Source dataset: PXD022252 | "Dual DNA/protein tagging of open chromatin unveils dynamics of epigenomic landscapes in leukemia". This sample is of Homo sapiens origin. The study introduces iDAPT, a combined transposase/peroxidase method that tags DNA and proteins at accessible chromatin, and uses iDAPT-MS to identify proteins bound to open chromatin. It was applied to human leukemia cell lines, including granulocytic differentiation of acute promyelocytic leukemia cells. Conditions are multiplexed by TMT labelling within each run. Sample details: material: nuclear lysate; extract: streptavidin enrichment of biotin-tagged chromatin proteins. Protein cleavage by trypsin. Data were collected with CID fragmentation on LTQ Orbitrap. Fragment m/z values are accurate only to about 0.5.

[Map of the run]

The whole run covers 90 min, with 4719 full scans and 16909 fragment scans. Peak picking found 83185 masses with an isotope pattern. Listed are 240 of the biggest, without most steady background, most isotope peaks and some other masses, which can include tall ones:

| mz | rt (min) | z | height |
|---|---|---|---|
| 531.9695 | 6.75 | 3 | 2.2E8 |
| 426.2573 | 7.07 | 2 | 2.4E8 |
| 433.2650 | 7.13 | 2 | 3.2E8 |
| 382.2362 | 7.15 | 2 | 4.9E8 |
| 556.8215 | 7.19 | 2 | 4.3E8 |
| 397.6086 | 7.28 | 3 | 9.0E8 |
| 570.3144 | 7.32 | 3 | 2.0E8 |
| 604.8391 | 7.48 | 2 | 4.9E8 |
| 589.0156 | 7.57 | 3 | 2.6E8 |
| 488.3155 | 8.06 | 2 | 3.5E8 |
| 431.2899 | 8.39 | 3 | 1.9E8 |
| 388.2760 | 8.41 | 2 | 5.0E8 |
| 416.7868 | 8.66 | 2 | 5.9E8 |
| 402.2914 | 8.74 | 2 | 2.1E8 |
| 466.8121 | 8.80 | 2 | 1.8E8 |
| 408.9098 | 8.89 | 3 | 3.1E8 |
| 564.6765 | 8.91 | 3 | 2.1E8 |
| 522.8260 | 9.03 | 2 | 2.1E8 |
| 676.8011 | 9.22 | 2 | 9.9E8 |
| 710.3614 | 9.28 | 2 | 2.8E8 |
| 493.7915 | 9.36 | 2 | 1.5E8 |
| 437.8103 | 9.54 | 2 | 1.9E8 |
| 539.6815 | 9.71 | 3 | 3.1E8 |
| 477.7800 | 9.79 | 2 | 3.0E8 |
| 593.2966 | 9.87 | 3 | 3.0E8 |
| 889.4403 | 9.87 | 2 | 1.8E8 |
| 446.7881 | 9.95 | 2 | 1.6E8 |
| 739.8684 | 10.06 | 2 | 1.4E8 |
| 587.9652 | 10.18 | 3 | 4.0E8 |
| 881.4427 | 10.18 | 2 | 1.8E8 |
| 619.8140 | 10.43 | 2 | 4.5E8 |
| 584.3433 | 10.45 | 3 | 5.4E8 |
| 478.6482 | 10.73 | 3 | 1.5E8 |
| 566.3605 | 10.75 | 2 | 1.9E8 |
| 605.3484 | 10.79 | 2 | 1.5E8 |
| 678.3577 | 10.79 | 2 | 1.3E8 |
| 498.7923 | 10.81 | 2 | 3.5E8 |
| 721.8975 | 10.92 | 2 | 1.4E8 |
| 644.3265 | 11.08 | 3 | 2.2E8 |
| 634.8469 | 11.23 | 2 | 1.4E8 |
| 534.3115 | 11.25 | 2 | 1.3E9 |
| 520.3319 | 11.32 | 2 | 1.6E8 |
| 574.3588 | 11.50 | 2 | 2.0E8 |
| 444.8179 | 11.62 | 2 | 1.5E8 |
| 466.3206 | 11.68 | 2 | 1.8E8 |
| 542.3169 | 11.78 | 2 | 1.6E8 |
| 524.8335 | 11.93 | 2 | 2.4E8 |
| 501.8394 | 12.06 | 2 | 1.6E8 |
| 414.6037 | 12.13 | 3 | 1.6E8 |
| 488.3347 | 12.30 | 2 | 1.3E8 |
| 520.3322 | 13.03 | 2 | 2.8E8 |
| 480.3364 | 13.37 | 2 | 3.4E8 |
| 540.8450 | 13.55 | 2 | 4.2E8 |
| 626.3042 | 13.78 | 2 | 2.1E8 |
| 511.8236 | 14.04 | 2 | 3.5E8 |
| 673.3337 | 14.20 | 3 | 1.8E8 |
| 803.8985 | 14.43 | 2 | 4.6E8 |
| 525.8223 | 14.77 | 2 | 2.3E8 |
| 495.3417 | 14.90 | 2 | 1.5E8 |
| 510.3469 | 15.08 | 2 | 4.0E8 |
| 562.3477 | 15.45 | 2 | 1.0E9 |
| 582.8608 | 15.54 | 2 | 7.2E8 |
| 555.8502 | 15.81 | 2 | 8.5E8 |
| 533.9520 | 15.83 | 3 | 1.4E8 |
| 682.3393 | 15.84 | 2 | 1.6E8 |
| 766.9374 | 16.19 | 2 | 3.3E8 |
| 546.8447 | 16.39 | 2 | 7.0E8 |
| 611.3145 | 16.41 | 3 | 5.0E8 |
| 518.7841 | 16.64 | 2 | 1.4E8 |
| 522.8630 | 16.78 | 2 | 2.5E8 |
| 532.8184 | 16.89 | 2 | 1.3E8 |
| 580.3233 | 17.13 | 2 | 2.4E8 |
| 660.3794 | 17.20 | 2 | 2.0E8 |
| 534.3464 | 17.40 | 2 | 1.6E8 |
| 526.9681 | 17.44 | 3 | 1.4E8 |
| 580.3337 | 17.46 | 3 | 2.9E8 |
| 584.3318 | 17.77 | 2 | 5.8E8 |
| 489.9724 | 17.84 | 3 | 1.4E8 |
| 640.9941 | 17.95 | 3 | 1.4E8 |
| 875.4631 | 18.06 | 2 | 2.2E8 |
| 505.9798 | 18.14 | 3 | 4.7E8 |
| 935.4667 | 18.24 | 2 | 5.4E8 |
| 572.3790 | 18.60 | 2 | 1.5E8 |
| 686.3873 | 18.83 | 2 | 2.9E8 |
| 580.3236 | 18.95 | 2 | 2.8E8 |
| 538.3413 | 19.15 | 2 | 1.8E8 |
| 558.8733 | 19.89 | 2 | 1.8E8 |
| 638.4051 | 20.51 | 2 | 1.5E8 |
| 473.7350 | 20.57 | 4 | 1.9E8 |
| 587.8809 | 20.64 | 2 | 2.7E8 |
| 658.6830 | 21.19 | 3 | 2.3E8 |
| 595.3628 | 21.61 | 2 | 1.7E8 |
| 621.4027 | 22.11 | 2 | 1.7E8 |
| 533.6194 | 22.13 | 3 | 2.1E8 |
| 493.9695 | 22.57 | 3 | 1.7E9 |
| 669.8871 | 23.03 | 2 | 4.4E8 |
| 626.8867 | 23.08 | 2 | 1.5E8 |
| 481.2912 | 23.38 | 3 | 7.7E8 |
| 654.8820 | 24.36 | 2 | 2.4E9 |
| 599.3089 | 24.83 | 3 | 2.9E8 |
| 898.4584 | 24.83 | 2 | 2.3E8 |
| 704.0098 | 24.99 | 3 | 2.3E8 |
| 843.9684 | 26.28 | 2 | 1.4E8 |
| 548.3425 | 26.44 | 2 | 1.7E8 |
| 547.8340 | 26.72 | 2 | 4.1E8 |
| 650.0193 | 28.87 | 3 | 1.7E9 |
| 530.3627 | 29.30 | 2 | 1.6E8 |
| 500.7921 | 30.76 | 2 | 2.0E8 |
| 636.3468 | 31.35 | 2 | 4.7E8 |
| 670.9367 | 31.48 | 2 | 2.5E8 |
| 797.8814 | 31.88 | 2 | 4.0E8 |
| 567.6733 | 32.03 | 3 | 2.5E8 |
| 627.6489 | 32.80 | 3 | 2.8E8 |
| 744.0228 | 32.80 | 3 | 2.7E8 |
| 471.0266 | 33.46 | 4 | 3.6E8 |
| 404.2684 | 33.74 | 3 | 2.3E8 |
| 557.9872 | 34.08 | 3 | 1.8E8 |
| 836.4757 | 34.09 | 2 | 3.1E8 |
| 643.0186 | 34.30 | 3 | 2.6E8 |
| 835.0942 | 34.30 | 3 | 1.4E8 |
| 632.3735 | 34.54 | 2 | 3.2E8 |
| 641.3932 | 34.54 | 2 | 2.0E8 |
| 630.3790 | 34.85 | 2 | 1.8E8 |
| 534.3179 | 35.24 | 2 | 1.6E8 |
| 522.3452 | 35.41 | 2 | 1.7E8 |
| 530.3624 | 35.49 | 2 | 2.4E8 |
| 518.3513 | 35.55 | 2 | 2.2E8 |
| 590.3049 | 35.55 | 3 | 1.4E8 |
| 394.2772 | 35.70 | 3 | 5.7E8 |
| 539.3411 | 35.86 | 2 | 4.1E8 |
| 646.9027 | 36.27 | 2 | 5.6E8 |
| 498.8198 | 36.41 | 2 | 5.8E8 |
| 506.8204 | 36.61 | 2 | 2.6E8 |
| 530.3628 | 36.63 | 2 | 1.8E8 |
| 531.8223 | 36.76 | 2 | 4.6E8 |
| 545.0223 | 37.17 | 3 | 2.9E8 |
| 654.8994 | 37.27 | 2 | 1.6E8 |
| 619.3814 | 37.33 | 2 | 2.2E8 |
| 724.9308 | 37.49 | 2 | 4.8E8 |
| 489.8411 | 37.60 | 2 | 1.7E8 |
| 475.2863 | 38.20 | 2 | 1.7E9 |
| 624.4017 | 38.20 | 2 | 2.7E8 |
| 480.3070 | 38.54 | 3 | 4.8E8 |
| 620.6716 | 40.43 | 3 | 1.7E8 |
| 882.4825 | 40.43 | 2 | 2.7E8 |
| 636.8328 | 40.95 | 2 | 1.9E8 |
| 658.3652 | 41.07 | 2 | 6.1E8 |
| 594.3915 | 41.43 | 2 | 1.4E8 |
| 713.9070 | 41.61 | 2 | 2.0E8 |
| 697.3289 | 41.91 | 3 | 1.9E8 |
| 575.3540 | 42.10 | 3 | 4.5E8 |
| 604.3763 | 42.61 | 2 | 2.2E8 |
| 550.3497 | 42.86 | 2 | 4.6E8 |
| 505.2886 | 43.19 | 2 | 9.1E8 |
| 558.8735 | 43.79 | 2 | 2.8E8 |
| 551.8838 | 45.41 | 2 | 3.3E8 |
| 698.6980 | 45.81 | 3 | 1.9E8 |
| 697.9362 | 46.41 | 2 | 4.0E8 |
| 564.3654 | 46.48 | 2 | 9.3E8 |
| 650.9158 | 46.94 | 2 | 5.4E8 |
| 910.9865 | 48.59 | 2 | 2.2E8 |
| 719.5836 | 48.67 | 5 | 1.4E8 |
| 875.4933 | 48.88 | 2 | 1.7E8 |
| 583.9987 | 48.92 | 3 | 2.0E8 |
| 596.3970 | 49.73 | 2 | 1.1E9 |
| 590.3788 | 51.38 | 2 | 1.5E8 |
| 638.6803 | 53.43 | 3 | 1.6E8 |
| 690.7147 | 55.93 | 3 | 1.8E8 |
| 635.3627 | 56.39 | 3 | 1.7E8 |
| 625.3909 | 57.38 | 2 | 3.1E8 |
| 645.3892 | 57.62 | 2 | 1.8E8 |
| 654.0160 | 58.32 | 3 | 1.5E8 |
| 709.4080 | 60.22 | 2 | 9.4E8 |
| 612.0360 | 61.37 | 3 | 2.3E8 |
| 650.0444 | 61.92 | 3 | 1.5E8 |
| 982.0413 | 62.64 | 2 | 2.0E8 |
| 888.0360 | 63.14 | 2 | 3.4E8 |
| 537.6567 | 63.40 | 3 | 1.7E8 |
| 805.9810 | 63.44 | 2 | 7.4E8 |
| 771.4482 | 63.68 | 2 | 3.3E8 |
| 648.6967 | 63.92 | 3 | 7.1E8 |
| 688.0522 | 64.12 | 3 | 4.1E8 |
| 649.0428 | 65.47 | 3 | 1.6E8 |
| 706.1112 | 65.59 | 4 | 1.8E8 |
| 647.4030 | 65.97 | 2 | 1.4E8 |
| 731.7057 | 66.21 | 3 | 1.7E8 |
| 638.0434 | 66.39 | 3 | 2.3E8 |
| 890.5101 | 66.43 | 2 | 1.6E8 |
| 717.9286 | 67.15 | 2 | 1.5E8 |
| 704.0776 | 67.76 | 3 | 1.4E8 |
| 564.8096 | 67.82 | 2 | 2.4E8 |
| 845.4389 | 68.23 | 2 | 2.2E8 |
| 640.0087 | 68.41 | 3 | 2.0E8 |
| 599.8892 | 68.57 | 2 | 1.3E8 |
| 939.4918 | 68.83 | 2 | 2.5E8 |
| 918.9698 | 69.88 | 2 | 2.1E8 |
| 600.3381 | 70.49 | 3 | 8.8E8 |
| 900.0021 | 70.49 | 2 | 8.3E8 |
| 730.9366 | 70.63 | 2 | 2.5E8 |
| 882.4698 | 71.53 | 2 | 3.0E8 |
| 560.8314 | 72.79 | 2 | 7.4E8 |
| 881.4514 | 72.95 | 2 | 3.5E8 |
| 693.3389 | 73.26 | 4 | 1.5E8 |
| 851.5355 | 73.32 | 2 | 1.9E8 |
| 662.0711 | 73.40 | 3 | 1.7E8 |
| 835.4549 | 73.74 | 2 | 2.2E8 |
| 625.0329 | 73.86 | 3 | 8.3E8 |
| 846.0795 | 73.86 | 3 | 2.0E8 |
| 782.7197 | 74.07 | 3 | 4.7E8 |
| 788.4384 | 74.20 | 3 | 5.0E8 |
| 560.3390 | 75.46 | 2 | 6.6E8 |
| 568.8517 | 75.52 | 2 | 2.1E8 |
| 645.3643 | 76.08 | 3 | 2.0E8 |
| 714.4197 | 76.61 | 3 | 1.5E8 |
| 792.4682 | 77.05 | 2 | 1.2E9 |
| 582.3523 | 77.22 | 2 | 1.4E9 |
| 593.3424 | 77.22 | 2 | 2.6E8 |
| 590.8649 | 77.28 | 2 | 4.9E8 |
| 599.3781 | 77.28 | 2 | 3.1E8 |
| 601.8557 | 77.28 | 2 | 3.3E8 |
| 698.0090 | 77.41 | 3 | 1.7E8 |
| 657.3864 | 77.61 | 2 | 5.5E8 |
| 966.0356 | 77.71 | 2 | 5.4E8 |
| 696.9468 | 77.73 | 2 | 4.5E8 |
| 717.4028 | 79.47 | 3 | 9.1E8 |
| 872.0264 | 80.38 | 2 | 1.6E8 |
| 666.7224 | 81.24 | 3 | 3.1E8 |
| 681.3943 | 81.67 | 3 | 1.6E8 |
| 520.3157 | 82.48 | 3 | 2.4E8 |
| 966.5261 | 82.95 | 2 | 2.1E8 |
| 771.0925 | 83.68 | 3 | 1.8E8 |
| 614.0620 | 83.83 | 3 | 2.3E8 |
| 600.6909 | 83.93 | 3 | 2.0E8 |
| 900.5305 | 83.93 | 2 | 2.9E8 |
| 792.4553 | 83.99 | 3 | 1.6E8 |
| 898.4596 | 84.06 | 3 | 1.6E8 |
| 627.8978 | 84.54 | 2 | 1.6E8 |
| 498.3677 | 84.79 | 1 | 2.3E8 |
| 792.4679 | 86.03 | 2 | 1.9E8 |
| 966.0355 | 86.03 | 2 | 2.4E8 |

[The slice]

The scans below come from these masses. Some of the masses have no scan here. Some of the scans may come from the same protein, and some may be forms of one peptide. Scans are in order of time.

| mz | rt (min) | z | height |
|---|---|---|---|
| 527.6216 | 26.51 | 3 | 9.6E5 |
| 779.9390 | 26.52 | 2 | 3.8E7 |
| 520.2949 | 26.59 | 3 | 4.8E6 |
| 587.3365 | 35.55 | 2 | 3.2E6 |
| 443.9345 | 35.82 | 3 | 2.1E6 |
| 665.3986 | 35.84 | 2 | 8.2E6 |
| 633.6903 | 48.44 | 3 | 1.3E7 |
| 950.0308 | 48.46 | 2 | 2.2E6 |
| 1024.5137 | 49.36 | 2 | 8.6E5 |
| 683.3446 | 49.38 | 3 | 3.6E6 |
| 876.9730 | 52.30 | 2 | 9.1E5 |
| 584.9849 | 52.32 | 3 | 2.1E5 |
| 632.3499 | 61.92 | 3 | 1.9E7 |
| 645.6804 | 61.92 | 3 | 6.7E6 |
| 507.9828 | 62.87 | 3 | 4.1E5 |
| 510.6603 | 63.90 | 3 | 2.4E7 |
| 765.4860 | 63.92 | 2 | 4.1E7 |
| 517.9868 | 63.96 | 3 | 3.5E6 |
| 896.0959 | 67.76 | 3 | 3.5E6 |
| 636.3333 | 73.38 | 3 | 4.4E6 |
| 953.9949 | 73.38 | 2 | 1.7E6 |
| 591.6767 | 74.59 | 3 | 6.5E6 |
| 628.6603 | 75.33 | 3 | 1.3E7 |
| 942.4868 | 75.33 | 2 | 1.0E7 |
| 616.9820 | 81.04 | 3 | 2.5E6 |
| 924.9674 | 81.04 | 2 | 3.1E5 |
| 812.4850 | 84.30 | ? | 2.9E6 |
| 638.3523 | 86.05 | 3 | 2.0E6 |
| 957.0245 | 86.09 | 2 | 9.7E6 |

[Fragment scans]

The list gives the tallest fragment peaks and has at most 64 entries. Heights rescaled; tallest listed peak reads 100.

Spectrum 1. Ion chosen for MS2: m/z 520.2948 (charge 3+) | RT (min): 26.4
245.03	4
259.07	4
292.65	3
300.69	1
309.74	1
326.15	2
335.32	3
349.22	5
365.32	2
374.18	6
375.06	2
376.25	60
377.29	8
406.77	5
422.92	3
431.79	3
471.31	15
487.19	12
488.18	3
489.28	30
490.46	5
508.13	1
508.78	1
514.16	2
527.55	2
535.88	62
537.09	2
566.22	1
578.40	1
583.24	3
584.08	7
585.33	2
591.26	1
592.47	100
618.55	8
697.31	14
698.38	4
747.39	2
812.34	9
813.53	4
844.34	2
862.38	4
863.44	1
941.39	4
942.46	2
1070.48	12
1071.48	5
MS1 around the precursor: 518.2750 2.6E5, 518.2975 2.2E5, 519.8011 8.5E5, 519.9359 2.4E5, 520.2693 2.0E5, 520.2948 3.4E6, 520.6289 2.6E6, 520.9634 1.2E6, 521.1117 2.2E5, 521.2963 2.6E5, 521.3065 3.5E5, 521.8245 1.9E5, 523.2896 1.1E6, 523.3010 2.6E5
Likeliest peptide: [+229.1629]-EQPLDEELK[+229.1629] 0.99
From: Sodium/potassium-transporting ATPase subunit alpha-1 (ATP1A1, P05023)
Peak labels: 245.03 y2^2, 349.22 b4^2, 374.18 y4^2, 376.25 y1, 377.29 y1 iso1, 406.77 b5^2, 431.79 y5^2, 471.31 b6^2 or y2-H2O, 487.19 b2, 489.28 y2, 490.46 y2 iso1, 535.88 b7^2, 583.24 b8-H2O^2, 592.47 b8^2, 697.31 b4, 698.38 b4 iso1, 747.39 y4, 812.34 b5, 813.53 b5 iso1, 862.38 y5, 863.44 y5 iso1, 941.39 b6, 942.46 b6 iso1, 1070.48 b7, 1071.48 b7 iso1

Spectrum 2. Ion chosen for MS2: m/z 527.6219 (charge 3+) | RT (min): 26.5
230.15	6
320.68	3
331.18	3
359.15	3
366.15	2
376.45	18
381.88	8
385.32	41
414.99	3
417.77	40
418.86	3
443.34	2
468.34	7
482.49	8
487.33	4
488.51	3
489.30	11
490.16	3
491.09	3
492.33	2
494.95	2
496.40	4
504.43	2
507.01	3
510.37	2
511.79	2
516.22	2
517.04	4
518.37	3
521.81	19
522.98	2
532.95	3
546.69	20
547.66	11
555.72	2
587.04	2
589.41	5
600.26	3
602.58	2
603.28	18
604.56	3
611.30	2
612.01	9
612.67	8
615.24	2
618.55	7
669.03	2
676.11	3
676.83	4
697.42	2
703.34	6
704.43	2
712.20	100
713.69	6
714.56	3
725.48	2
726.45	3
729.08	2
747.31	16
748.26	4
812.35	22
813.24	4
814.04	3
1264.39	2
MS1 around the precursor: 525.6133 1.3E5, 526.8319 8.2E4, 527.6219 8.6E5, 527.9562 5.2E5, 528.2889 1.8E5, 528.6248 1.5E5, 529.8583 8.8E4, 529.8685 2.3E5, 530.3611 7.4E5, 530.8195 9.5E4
Relative to scan 1, this peptide measures about 21.98 Da heavier. Recurring here: scan 1's b2, b4, b5, y1 and y2. Shifted by that mass, divided by the ion's charge: that scan's b7^2 to 546.69, y4^2 to 385.32.
Likeliest peptide: [+229.1629]-EQPLDEELK[+229.1629] with a sodium ion in place of a proton (+21.982 Da) (unlocalised) 0.90
From: Sodium/potassium-transporting ATPase subunit alpha-1 (ATP1A1, P05023)
Peak labels: 331.18 a1, 359.15 b1, 376.45 y1, 385.32 y4^2, 482.49 b6^2, 487.33 b2, 489.30 y2, 490.16 y2 iso1, 521.81 precursor-H2O^3, 546.69 b7^2, 612.01 y8^2, 618.55 y3, 697.42 b4, 812.35 b5, 813.24 b5 iso1

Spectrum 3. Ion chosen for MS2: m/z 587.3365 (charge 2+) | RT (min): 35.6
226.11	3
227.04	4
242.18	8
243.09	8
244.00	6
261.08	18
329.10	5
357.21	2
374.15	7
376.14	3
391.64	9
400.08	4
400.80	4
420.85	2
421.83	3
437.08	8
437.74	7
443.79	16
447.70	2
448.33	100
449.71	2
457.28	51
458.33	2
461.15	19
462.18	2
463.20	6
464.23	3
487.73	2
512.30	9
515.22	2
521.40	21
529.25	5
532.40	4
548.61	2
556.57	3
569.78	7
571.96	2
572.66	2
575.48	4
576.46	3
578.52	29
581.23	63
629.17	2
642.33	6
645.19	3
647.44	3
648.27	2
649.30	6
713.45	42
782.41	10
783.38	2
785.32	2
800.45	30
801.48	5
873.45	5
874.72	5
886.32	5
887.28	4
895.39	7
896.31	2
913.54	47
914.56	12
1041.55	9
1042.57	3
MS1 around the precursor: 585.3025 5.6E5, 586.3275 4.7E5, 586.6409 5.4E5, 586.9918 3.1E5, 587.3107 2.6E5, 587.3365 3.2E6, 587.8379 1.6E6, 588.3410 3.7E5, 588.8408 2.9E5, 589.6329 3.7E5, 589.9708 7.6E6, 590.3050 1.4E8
Likeliest peptide: [+229.1629]-AVELASLQN 0.99
From: Mitotic deacetylase-associated SANT domain protein (MIDEAS, Q6PJG2)
Peak labels: 243.09 y2-H2O, 261.08 y2, 374.15 y3, 461.15 y4, 462.18 y4 iso1, 512.30 b3-NH3, 515.22 y5-NH3, 529.25 b3, 578.52 precursor-H2O^2, 642.33 b4, 713.45 b5, 782.41 b6-H2O, 783.38 b6-H2O iso1, 800.45 b6, 801.48 b6 iso1, 873.45 y8, 913.54 b7, 914.56 b7 iso1, 1041.55 b8, 1042.57 b8 iso1

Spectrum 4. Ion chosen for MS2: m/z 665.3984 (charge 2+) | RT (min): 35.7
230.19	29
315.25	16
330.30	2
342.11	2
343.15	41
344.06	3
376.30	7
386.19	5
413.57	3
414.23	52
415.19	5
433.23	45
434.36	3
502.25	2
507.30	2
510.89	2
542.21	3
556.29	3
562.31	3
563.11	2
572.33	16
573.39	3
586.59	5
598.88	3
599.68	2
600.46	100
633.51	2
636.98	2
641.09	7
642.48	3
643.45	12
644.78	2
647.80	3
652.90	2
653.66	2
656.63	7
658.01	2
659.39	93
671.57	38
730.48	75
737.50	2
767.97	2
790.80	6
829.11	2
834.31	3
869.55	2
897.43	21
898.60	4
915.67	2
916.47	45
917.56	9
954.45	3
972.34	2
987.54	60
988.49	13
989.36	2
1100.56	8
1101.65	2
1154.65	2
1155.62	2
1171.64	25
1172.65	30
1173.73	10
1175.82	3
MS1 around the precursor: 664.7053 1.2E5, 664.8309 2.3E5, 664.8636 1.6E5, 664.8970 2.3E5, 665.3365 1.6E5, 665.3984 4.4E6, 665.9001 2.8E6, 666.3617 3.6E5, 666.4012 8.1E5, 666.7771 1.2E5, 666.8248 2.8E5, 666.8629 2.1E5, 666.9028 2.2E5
Likeliest peptide: [+229.1629]-IAWAPEGK[+229.1629] 0.99
From: General transcription factor IIH subunit 1 (GTF2H1, P32780)
Peak labels: 315.25 a1, 343.15 b1, 376.30 y1, 386.19 a2, 414.23 b2, 433.23 y2, 434.36 y2 iso1, 562.31 y3, 572.33 a3, 600.46 b3, 642.48 y4-NH3, 643.45 a4, 656.63 precursor-H2O^2, 659.39 y4, 671.57 b4, 730.48 y5, 897.43 b6, 916.47 y6, 917.56 y6 iso1, 954.45 b7, 987.54 y7, 988.49 y7 iso1

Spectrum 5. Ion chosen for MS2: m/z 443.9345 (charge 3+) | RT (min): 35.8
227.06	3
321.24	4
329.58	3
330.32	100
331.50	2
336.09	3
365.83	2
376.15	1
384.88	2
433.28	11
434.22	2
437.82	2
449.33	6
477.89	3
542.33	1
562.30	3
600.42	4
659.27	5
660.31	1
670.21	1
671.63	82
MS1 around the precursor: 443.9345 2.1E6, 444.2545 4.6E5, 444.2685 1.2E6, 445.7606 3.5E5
The same neutral mass as scan 4, at another charge and at about the same time. Recurring here: scan 4's b3, b4, y2, y3 and y4.
Likeliest peptide: [+229.1629]-IAWAPEGK[+229.1629] 0.99
From: General transcription factor IIH subunit 1 (GTF2H1, P32780)
Peak labels: 321.24 y4-H2O^2, 330.32 y4^2, 336.09 b4^2, 365.83 y5^2, 384.88 b5^2, 433.28 y2, 434.22 y2 iso1, 449.33 b6^2, 477.89 b7^2, 562.30 y3, 600.42 b3, 659.27 y4, 660.31 y4 iso1, 671.63 b4

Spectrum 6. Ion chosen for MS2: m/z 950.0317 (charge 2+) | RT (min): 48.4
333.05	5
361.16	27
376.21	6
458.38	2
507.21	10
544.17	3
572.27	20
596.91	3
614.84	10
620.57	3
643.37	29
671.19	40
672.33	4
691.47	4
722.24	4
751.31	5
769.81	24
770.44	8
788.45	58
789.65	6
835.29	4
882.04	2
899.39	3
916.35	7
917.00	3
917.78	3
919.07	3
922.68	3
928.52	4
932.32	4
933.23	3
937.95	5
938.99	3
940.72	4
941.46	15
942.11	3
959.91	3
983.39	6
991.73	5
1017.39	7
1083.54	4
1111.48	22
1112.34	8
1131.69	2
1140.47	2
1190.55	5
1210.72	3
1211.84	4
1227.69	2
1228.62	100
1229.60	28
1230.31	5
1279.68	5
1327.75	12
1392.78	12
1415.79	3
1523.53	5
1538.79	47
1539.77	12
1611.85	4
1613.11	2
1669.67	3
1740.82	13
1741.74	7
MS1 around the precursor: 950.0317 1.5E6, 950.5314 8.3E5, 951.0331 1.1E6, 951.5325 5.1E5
Likeliest peptide: [+229.1629]-MPNVPNTQPAIMK[+229.1629] 0.99
From: Secretory carrier-associated membrane protein 1 (SCAMP1, O15126)
Peak labels: 361.16 b1, 376.21 y1, 507.21 y2, 544.17 a3, 572.27 b3, 614.84 y9^2, 643.37 a4, 671.19 b4, 672.33 b4 iso1, 691.47 y4, 751.31 b5-NH3, 769.81 y12^2, 770.44 y5-H2O, 788.45 y5, 899.39 y6-NH3, 916.35 y6, 983.39 b7, 1017.39 y7, 1083.54 a8, 1111.48 b8, 1112.34 b8 iso1, 1131.69 y8, 1190.55 b9-H2O, 1210.72 y9-H2O, 1228.62 y9, 1229.60 y9 iso1, 1279.68 b10, 1327.75 y10, 1392.78 b11, 1538.79 y12, 1539.77 y12 iso1

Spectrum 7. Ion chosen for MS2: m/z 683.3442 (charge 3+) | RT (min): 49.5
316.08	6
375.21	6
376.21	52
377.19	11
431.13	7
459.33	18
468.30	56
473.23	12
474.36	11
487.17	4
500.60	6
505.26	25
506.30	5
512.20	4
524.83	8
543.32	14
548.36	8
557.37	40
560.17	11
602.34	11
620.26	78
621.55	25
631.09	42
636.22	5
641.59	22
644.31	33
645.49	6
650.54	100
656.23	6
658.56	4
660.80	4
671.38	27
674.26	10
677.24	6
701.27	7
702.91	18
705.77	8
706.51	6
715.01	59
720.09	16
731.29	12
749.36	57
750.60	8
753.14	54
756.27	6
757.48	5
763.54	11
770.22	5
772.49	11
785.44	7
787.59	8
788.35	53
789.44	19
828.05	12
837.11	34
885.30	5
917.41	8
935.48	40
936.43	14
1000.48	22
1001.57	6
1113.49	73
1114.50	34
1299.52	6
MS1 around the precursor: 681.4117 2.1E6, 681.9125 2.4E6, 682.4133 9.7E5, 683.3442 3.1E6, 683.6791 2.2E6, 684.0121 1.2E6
Likeliest peptide: [+229.1629]-DEGIGSPDIWEDEK[+229.1629] 0.99
From: Transcription factor AP-4 (TFAP4, Q01664)
Peak labels: 375.21 y4^2, 376.21 y1, 377.19 y1 iso1, 468.30 y5^2, 487.17 y2-H2O, 505.26 y2, 506.30 y2 iso1, 524.83 y6^2, 548.36 b9-H2O^2, 557.37 b9^2, 602.34 y3-H2O, 620.26 y3, 631.09 y8^2, 644.31 b4, 645.49 b4 iso1, 650.54 b10^2, 674.26 y9^2, 701.27 b5, 702.91 y10^2, 705.77 b11-H2O^2, 715.01 b11^2, 731.29 y4-H2O, 749.36 y4, 763.54 b12-H2O^2, 772.49 b12^2, 788.35 b6, 789.44 b6 iso1, 828.05 b13-H2O^2, 837.11 b13^2, 885.30 b7, 917.41 y5-H2O, 935.48 y5, 936.43 y5 iso1, 1000.48 b8, 1001.57 b8 iso1, 1113.49 b9, 1114.50 b9 iso1, 1299.52 b10

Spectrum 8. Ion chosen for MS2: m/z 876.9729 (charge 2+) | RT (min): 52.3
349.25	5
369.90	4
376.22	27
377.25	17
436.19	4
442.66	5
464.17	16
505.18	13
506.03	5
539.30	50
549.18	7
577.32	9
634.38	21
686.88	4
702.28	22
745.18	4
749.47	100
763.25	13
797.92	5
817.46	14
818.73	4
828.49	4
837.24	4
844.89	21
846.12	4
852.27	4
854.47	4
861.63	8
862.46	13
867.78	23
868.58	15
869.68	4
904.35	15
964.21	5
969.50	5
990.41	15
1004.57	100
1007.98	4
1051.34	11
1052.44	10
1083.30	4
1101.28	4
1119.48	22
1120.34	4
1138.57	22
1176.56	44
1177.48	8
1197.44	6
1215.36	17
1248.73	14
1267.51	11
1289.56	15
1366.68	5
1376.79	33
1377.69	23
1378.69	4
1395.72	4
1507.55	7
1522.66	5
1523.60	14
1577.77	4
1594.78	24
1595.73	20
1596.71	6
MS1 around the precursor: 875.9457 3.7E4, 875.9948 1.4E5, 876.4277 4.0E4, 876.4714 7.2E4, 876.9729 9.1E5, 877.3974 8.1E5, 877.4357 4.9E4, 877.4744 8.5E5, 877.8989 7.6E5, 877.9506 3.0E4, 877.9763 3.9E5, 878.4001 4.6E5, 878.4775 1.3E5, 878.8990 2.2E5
Likeliest peptide: [+229.1629]-FSIGDLQEEEK[+229.1629] 0.99
From: MAP3K12-binding inhibitory protein 1 (MBIP, Q9NS73)
Peak labels: 349.25 a1, 376.22 y1, 436.19 a2, 464.17 b2, 505.18 y2, 506.03 y2 iso1, 549.18 a3, 577.32 b3, 634.38 y3 or b4, 749.47 b5, 763.25 y4, 862.46 b6, 867.78 precursor-H2O^2, 990.41 b7, 1004.57 y6, 1119.48 y7 or b8, 1176.56 y8, 1177.48 y8 iso1, 1248.73 b9, 1289.56 y9, 1376.79 y10

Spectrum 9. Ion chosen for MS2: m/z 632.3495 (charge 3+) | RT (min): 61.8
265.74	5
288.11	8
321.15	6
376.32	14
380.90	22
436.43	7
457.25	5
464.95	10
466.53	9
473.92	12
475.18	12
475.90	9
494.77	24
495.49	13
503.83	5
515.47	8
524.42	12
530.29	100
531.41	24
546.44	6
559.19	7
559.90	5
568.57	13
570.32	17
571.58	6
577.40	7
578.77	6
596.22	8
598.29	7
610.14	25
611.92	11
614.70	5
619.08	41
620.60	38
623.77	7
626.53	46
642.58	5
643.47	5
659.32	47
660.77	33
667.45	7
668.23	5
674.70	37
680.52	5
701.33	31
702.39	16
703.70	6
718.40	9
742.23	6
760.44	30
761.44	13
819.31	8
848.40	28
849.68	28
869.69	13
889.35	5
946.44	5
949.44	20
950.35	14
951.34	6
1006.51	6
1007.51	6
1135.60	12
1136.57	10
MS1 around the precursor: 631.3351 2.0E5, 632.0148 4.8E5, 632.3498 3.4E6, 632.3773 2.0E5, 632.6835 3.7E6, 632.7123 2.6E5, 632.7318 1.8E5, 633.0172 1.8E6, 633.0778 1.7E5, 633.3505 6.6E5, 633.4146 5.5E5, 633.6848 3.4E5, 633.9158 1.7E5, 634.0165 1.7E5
Likeliest peptide: [+229.1629]-NILMFTGETEAT[-18.0106]K[+229.1629] 0.80 or [+229.1629]-NILMFTGETE[-18.0106]ATK[+229.1629] 0.10
Same sequence; the site is what is uncertain.
From: RNA polymerase-associated protein CTR9 homolog (CTR9, Q6PD62)
Peak labels, taking the likeliest candidate: 265.74 y3^2, 376.32 y1, 380.90 y5^2, 457.25 b2, 473.92 y7^2, 475.18 b6^2, 494.77 b7-H2O^2, 503.83 b7^2, 524.42 y8^2, 530.29 y3, 531.41 y3 iso1, 559.19 b8-H2O^2, 568.57 b8^2, 570.32 b3, 598.29 y9^2, 619.08 b9^2, 626.53 precursor-H2O^3, 659.32 y4, 701.33 b4, 702.39 b4 iso1, 760.44 y5 or b12^2, 848.40 b5, 889.35 y6, 946.44 y7, 949.44 b6, 950.35 b6 iso1, 1006.51 b7, 1135.60 b8, 1136.57 b8 iso1

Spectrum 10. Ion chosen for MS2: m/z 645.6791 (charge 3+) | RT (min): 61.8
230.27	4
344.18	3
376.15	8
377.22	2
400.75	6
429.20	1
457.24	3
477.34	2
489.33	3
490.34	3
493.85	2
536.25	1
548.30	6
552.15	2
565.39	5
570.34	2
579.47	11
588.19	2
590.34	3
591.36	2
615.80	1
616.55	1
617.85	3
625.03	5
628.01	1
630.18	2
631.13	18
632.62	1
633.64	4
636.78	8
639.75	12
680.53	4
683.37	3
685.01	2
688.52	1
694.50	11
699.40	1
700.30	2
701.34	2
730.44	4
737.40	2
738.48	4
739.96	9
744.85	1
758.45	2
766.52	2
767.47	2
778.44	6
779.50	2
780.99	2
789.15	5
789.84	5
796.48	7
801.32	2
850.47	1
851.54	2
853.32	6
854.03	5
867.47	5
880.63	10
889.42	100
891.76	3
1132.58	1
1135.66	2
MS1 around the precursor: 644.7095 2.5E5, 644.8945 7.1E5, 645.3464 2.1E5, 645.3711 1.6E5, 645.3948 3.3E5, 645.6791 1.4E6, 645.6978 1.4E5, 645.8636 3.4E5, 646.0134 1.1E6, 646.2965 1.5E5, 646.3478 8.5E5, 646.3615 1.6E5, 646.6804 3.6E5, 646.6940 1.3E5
Likeliest peptide: none found

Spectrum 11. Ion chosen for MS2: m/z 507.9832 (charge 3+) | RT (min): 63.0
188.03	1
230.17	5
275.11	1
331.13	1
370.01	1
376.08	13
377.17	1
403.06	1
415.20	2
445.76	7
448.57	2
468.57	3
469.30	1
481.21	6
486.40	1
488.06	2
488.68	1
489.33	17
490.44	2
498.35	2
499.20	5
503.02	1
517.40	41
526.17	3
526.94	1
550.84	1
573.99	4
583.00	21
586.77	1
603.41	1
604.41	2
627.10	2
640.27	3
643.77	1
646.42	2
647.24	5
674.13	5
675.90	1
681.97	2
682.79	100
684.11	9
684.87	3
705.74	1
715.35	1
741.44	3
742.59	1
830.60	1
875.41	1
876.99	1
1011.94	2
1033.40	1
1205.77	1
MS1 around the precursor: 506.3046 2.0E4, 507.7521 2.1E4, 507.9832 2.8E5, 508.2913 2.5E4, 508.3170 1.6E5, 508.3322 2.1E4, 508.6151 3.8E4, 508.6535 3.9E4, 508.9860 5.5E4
Likeliest peptide: [+229.1629]-QGLVVGIDLK[+229.1629], carrying a sodium ion in place of a proton (+21.982 Da) at an undetermined site 0.80
From: Ferroptosis suppressor protein 1 (AIFM2, Q9BRQ8), if the peptide is right
Peak labels: 376.08 y1, 377.17 y1 iso1, 448.57 y6^2, 489.33 y2, 490.44 y2 iso1, 517.40 b8^2, 583.00 y9^2

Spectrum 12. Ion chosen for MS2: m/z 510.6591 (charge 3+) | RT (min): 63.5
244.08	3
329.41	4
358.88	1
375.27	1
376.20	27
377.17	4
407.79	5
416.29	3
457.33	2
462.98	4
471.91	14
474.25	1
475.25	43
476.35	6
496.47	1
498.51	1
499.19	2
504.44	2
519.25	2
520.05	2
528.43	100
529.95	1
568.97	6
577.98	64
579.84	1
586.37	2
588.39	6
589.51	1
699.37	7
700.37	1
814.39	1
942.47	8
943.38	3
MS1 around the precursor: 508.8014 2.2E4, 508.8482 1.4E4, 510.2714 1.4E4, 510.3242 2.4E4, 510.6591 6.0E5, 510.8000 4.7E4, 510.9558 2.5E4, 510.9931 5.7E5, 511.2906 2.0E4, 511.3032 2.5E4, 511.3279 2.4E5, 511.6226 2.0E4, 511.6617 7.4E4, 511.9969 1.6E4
Likeliest peptide: [+229.1629]-VVGTIDQLVK[+229.1629] 0.99
From: SURP and G-patch domain-containing protein 2 (SUGP2, Q8IX01)
Peak labels: 376.20 y1, 377.17 y1 iso1, 416.29 y5^2, 471.91 b7^2, 475.25 y2, 476.35 y2 iso1, 519.25 b8-H2O^2, 528.43 b8^2, 568.97 b9-H2O^2, 577.98 b9^2, 586.37 b4, 588.39 y3, 589.51 y3 iso1, 814.39 b6, 942.47 b7, 943.38 b7 iso1

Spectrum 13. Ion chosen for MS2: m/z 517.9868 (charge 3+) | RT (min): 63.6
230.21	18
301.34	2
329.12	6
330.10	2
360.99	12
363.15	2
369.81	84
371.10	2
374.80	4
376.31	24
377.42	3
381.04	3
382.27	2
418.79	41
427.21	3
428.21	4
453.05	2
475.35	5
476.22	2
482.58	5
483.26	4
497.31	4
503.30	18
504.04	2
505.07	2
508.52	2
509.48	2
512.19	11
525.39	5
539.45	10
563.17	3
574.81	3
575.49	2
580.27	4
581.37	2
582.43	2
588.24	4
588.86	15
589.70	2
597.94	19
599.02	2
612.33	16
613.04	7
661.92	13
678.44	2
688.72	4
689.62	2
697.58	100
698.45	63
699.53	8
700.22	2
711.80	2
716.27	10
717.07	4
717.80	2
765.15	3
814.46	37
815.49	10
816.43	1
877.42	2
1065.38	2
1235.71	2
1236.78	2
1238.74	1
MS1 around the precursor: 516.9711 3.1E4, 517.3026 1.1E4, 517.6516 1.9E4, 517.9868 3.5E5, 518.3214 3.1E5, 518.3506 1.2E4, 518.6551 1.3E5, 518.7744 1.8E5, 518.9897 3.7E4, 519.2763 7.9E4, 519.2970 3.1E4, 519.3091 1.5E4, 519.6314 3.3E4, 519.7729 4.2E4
Compared with scan 12, the neutral mass is about 21.98 Da heavier. Shared peaks include that scan's y1 and y2. Shifted by that mass, divided by the ion's charge: scan 12's b8^2 to 539.45, b9^2 to 588.86, y5^2 to 427.21.
Likeliest peptide: [+229.1629]-VVGTIDQLVK[+229.1629], carrying a sodium ion in place of a proton (+21.982 Da) at an undetermined site 0.90
From: SURP and G-patch domain-containing protein 2 (SUGP2, Q8IX01)
Peak labels: 329.12 b1, 376.31 y1, 377.42 y1 iso1, 418.79 b6^2, 427.21 y5^2, 428.21 b2, 475.35 y2, 476.22 y2 iso1, 512.19 precursor-H2O^3, 525.39 y7-H2O^2, 539.45 b8^2, 563.17 y8^2, 588.86 b9^2, 612.33 y9^2, 716.27 y4

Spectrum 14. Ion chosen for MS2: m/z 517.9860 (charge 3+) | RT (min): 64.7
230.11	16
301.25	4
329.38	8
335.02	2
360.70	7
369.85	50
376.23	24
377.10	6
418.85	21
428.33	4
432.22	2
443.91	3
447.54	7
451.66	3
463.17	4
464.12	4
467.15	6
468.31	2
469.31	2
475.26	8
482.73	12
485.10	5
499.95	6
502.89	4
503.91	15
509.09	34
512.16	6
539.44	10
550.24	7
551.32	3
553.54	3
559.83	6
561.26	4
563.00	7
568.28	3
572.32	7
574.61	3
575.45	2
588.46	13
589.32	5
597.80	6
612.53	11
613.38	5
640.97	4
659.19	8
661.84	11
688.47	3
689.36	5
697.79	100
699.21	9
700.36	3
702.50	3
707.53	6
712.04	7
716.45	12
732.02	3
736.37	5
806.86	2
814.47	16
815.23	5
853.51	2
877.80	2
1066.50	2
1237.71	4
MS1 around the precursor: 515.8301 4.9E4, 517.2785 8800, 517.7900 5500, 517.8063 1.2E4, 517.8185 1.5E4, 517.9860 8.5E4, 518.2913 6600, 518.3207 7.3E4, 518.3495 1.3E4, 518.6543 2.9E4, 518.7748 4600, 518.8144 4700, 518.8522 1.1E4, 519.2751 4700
Same precursor as scan 13. Shared peaks include scan 13's b2, b6^2, b8^2, y1, y2, y4, y8^2 and y9^2.
Likeliest peptide: [+229.1629]-VVGTIDQLVK[+229.1629] and a sodium ion in place of a proton (+21.982 Da), position not fixed by the fragments 0.90
From: SURP and G-patch domain-containing protein 2 (SUGP2, Q8IX01)
Peak labels: 301.25 a1, 329.38 b1, 376.23 y1, 377.10 y1 iso1, 418.85 b6^2, 428.33 b2, 475.26 y2, 482.73 b7^2, 539.44 b8^2, 563.00 y8^2, 568.28 b4-H2O, 588.46 y3, 589.32 y3 iso1, 612.53 y9^2, 716.45 y4, 853.51 y5

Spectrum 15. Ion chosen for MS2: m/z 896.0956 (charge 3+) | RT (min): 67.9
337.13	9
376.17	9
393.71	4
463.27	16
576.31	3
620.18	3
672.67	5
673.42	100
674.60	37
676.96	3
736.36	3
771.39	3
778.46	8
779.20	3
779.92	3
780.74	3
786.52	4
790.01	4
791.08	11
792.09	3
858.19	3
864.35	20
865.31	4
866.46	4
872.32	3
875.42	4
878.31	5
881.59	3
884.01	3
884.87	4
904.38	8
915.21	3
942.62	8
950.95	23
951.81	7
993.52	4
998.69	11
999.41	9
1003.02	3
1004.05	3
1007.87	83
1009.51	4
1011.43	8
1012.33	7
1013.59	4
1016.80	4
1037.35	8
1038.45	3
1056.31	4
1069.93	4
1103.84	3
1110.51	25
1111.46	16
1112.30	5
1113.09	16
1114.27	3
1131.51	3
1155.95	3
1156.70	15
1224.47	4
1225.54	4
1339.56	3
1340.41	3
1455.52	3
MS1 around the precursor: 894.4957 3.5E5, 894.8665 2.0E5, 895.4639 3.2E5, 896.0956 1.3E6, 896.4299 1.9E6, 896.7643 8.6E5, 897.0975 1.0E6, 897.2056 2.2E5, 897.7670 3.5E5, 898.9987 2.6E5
Likeliest peptide: [+229.1629]-GGEFDEFVNDDTDDDLPISK[+229.1629] 0.99
From: RNA polymerase-associated protein CTR9 homolog (CTR9, Q6PD62)
Peak labels: 337.13 y4^2, 376.17 y1, 393.71 y5^2, 463.27 y2, 576.31 y3, 673.42 y4, 778.46 b12^2, 786.52 y5, 864.35 b6, 865.31 b6 iso1, 950.95 b15^2, 993.52 b7-H2O, 998.69 b16-H2O^2 or y7-H2O, 1007.87 b16^2, 1011.43 b7, 1110.51 b8, 1111.46 b8 iso1, 1131.51 y8, 1155.95 b19^2, 1224.47 b9, 1339.56 b10, 1340.41 b10 iso1

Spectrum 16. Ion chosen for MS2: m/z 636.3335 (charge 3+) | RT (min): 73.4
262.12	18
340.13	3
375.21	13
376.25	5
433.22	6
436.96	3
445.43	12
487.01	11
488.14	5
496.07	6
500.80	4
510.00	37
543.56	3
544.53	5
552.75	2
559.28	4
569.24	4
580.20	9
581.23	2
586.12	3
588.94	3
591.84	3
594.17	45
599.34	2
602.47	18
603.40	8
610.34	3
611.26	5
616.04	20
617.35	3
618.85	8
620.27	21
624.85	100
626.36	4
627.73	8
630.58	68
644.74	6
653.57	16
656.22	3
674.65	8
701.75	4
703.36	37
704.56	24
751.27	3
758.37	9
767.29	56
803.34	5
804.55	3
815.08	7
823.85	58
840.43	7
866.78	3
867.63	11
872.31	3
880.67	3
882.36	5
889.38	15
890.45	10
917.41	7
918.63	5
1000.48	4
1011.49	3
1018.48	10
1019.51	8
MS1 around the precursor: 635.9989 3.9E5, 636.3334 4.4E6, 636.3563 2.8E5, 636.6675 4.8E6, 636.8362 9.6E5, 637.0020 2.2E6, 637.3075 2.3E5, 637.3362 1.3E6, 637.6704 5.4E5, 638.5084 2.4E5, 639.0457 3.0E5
Likeliest peptide: [+229.1629]-VMVDENTWTNLLSR 0.99
From: Centrosomal protein of 44 kDa (CEP44, Q9C0F1)
Peak labels: 262.12 y2, 375.21 y3, 445.43 y7^2, 510.00 b7^2, 552.75 y9^2, 559.28 b3, 602.47 y5, 603.40 y5 iso1, 617.35 y10^2, 630.58 precursor-H2O^3, 653.57 b9^2, 703.36 y6, 758.37 b11-H2O^2 or b11-NH3^2, 767.29 b11^2, 803.34 b5, 823.85 b12^2, 889.38 y7, 890.45 y7 iso1, 917.41 b6, 1000.48 b7-H2O, 1018.48 b7, 1019.51 b7 iso1

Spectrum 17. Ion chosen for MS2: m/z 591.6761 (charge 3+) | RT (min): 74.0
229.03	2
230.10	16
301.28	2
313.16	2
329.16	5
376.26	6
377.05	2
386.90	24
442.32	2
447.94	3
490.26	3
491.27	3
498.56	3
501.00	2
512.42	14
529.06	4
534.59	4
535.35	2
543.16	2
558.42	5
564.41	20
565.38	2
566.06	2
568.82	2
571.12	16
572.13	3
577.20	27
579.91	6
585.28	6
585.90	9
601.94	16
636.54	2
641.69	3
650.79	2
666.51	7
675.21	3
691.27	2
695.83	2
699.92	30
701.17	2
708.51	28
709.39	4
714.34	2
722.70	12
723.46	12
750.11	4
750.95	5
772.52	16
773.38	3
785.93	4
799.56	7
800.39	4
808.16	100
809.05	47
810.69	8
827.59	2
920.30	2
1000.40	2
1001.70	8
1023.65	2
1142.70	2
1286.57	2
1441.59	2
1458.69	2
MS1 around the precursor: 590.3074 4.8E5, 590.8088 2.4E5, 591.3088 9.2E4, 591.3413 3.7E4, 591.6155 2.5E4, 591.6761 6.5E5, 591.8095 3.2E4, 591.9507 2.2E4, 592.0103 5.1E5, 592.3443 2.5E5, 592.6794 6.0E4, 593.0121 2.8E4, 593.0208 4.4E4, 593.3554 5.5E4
Likeliest peptide: [+229.1629]-VLETTVEIFNK[+229.1629] with a sodium ion in place of a proton (+21.982 Da) (unlocalised) 0.40
From: Vacuolar protein sorting-associated protein 35 (VPS35, Q96QK1), if the peptide is right
Peak labels: 329.16 b1, 376.26 y1, 386.90 b5^2, 490.26 y2, 512.42 b7^2, 571.12 b3, 572.13 b3 iso1, 585.90 precursor-H2O^3, 601.94 y8^2, 666.51 y9^2, 722.70 y10^2

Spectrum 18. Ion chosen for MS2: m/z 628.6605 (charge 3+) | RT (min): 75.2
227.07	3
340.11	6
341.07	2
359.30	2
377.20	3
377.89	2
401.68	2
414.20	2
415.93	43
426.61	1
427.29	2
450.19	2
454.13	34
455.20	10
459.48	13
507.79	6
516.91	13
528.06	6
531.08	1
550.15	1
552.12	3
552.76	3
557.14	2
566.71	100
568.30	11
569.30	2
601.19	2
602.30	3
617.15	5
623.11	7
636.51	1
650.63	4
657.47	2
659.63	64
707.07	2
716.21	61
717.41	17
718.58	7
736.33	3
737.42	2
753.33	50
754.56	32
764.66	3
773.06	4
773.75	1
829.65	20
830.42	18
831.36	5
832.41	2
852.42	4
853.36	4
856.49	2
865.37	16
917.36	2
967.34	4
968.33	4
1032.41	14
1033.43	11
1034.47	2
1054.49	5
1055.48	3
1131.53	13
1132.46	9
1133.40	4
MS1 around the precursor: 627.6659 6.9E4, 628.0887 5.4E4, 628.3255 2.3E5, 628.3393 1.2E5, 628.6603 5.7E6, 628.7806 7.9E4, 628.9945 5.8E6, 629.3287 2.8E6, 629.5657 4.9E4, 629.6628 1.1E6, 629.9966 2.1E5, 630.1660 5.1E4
Likeliest peptide: [+229.1629]-EATADISDVWLNLAH 0.99
From: RNA polymerase-associated protein CTR9 homolog (CTR9, Q6PD62)
Peak labels: 227.07 y2, 340.11 y3, 377.20 y6^2, 415.93 b6^2, 450.19 b7-H2O^2, 454.13 y4, 455.20 y4 iso1, 459.48 b7^2, 507.79 b8-H2O^2, 516.91 b8^2, 566.71 b9^2, 602.30 b4, 659.63 b10^2, 716.21 b11^2, 736.33 y6-NH3, 737.42 y6-NH3 iso1, 753.33 y6, 773.06 b12^2, 829.65 b13^2, 852.42 y7, 865.37 b14^2, 917.36 b7, 967.34 y8, 1032.41 b8, 1033.43 b8 iso1, 1054.49 y9, 1055.48 y9 iso1, 1131.53 b9, 1132.46 b9 iso1

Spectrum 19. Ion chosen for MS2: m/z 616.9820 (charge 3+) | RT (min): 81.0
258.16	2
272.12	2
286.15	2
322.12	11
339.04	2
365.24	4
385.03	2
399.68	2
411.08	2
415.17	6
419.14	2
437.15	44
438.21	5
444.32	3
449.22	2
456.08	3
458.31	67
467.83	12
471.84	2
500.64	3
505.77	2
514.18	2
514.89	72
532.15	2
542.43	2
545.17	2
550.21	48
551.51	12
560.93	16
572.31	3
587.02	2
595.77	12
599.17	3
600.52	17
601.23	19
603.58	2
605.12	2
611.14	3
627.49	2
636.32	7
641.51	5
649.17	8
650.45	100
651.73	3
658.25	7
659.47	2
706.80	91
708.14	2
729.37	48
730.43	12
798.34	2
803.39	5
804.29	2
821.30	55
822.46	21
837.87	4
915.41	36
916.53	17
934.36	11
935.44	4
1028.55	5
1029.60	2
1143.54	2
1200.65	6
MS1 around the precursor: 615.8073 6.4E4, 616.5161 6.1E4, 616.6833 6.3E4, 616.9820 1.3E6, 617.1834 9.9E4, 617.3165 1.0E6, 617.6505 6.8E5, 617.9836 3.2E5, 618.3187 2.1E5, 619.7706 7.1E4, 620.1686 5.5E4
Likeliest peptide: [+229.1629]-DAELAWIDGVLDM[+15.9949]R 0.99
From: Cleavage and polyadenylation specificity factor subunit 2 (CPSF2, Q9P2I0)
Peak labels: 322.12 y2, 437.15 y3, 438.21 y3 iso1, 458.31 b6^2, 467.83 y8^2, 505.77 b7-H2O^2, 514.89 b7^2, 545.17 b3, 550.21 y4, 560.93 y9^2, 572.31 b8^2, 601.23 b9^2, 649.17 y5, 650.45 b10^2, 658.25 b4, 706.80 b11^2, 729.37 b5, 730.43 b5 iso1, 803.39 y7-H2O, 821.30 y7, 822.46 y7 iso1, 837.87 b13^2, 915.41 b6, 916.53 b6 iso1, 934.36 y8, 935.44 y8 iso1, 1028.55 b7, 1029.60 b7 iso1, 1143.54 b8, 1200.65 b9

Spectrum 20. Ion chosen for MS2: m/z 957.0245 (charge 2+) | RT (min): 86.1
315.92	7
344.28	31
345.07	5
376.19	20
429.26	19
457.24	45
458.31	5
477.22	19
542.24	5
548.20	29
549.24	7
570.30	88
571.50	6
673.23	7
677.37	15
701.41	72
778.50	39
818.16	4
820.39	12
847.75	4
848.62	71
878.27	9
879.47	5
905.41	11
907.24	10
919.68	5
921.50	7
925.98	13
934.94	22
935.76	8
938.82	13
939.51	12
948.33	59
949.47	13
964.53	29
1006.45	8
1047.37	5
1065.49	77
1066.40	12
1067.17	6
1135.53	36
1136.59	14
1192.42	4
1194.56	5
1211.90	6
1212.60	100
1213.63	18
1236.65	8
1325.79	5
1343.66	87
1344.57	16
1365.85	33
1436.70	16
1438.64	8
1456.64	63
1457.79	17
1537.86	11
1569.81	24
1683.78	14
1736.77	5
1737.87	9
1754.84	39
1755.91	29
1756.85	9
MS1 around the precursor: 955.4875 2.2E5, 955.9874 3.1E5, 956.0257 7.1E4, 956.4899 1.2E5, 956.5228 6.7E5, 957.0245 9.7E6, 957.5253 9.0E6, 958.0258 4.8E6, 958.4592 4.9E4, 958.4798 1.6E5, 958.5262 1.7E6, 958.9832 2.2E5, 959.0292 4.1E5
Likeliest peptide: [+229.1629]-NILMFTGETEATK[+229.1629] 0.99
From: RNA polymerase-associated protein CTR9 homolog (CTR9, Q6PD62)
Peak labels: 344.28 b1, 376.19 y1, 429.26 a2, 457.24 b2, 458.31 b2 iso1, 477.22 y2, 542.24 a3, 548.20 y3, 549.24 y3 iso1, 570.30 b3, 571.50 b3 iso1, 673.23 a4, 677.37 y4, 701.41 b4, 778.50 y5, 820.39 a5, 848.62 b5, 907.24 y6, 921.50 a6, 948.33 precursor-H2O^2, 964.53 y7, 1006.45 b7, 1047.37 y8-H2O, 1065.49 y8, 1066.40 y8 iso1, 1135.53 b8, 1136.59 b8 iso1, 1194.56 y9-H2O, 1212.60 y9, 1213.63 y9 iso1, 1236.65 b9, 1325.79 y10-H2O, 1343.66 y10, 1344.57 y10 iso1, 1365.85 b10, 1436.70 b11, 1438.64 y11-H2O, 1456.64 y11, 1457.79 y11 iso1, 1537.86 b12, 1569.81 y12

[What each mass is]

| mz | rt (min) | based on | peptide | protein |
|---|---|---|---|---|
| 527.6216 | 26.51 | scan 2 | [+229.1629]-EQPLDEELK[+229.1629] with a sodium ion in place of a proton (+21.982 Da) (unlocalised) | ATP1A1 |
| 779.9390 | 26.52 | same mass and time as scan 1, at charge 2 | [+229.1629]-EQPLDEELK[+229.1629] | ATP1A1 |
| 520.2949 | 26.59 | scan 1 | [+229.1629]-EQPLDEELK[+229.1629] | ATP1A1 |
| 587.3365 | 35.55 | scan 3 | [+229.1629]-AVELASLQN | MIDEAS |
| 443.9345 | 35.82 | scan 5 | [+229.1629]-IAWAPEGK[+229.1629] | GTF2H1 |
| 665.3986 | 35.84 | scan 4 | [+229.1629]-IAWAPEGK[+229.1629] | GTF2H1 |
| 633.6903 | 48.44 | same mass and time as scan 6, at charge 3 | [+229.1629]-MPNVPNTQPAIMK[+229.1629] | SCAMP1 |
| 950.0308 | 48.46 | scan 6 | [+229.1629]-MPNVPNTQPAIMK[+229.1629] | SCAMP1 |
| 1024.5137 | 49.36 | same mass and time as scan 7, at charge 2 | [+229.1629]-DEGIGSPDIWEDEK[+229.1629] | TFAP4 |
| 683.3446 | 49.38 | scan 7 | [+229.1629]-DEGIGSPDIWEDEK[+229.1629] | TFAP4 |
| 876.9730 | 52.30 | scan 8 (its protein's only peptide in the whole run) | [+229.1629]-FSIGDLQEEEK[+229.1629] | MBIP (rests on one peptide) |
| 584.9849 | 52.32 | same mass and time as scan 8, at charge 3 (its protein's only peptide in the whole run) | [+229.1629]-FSIGDLQEEEK[+229.1629] | MBIP (rests on one peptide) |
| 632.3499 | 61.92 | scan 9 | [+229.1629]-NILMFTGETEAT[-18.0106]K[+229.1629] (site uncertain) | CTR9 |
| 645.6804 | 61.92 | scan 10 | unknown | - |
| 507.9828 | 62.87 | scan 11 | [+229.1629]-QGLVVGIDLK[+229.1629] plus a sodium ion in place of a proton (+21.982 Da), site not determined (uncertain) | AIFM2, if the peptide is right |
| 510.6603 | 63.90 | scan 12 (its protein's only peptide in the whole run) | [+229.1629]-VVGTIDQLVK[+229.1629] | SUGP2 (rests on one peptide) |
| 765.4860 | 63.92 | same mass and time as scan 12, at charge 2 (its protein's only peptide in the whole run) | [+229.1629]-VVGTIDQLVK[+229.1629] | SUGP2 (rests on one peptide) |
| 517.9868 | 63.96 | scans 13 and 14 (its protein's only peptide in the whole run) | [+229.1629]-VVGTIDQLVK[+229.1629], carrying a sodium ion in place of a proton (+21.982 Da) at an undetermined site | SUGP2 (rests on one peptide) |
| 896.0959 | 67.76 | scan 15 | [+229.1629]-GGEFDEFVNDDTDDDLPISK[+229.1629] | CTR9 |
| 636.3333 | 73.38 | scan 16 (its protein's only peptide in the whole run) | [+229.1629]-VMVDENTWTNLLSR | CEP44 (rests on one peptide) |
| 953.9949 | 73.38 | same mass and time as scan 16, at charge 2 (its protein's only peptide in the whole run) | [+229.1629]-VMVDENTWTNLLSR | CEP44 (rests on one peptide) |
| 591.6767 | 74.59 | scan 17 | [+229.1629]-VLETTVEIFNK[+229.1629] with a sodium ion in place of a proton (+21.982 Da) (unlocalised) (only a guess) | VPS35, if the peptide is right |
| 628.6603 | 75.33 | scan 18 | [+229.1629]-EATADISDVWLNLAH | CTR9 |
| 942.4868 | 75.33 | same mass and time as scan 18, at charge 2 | [+229.1629]-EATADISDVWLNLAH | CTR9 |
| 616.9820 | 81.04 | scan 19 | [+229.1629]-DAELAWIDGVLDM[+15.9949]R | CPSF2 |
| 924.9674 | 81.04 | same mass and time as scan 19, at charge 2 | [+229.1629]-DAELAWIDGVLDM[+15.9949]R | CPSF2 |
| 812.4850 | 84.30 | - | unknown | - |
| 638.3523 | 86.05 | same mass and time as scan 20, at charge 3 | [+229.1629]-NILMFTGETEATK[+229.1629] | CTR9 |
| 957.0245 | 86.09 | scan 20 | [+229.1629]-NILMFTGETEATK[+229.1629] | CTR9 |

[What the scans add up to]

- Scans 9, 15, 18 and 20: 3 peptides of RNA polymerase-associated protein CTR9 homolog (CTR9, Q6PD62). These scans cover residues 675-689, 887-899 and 914-933 of its 1173 residues.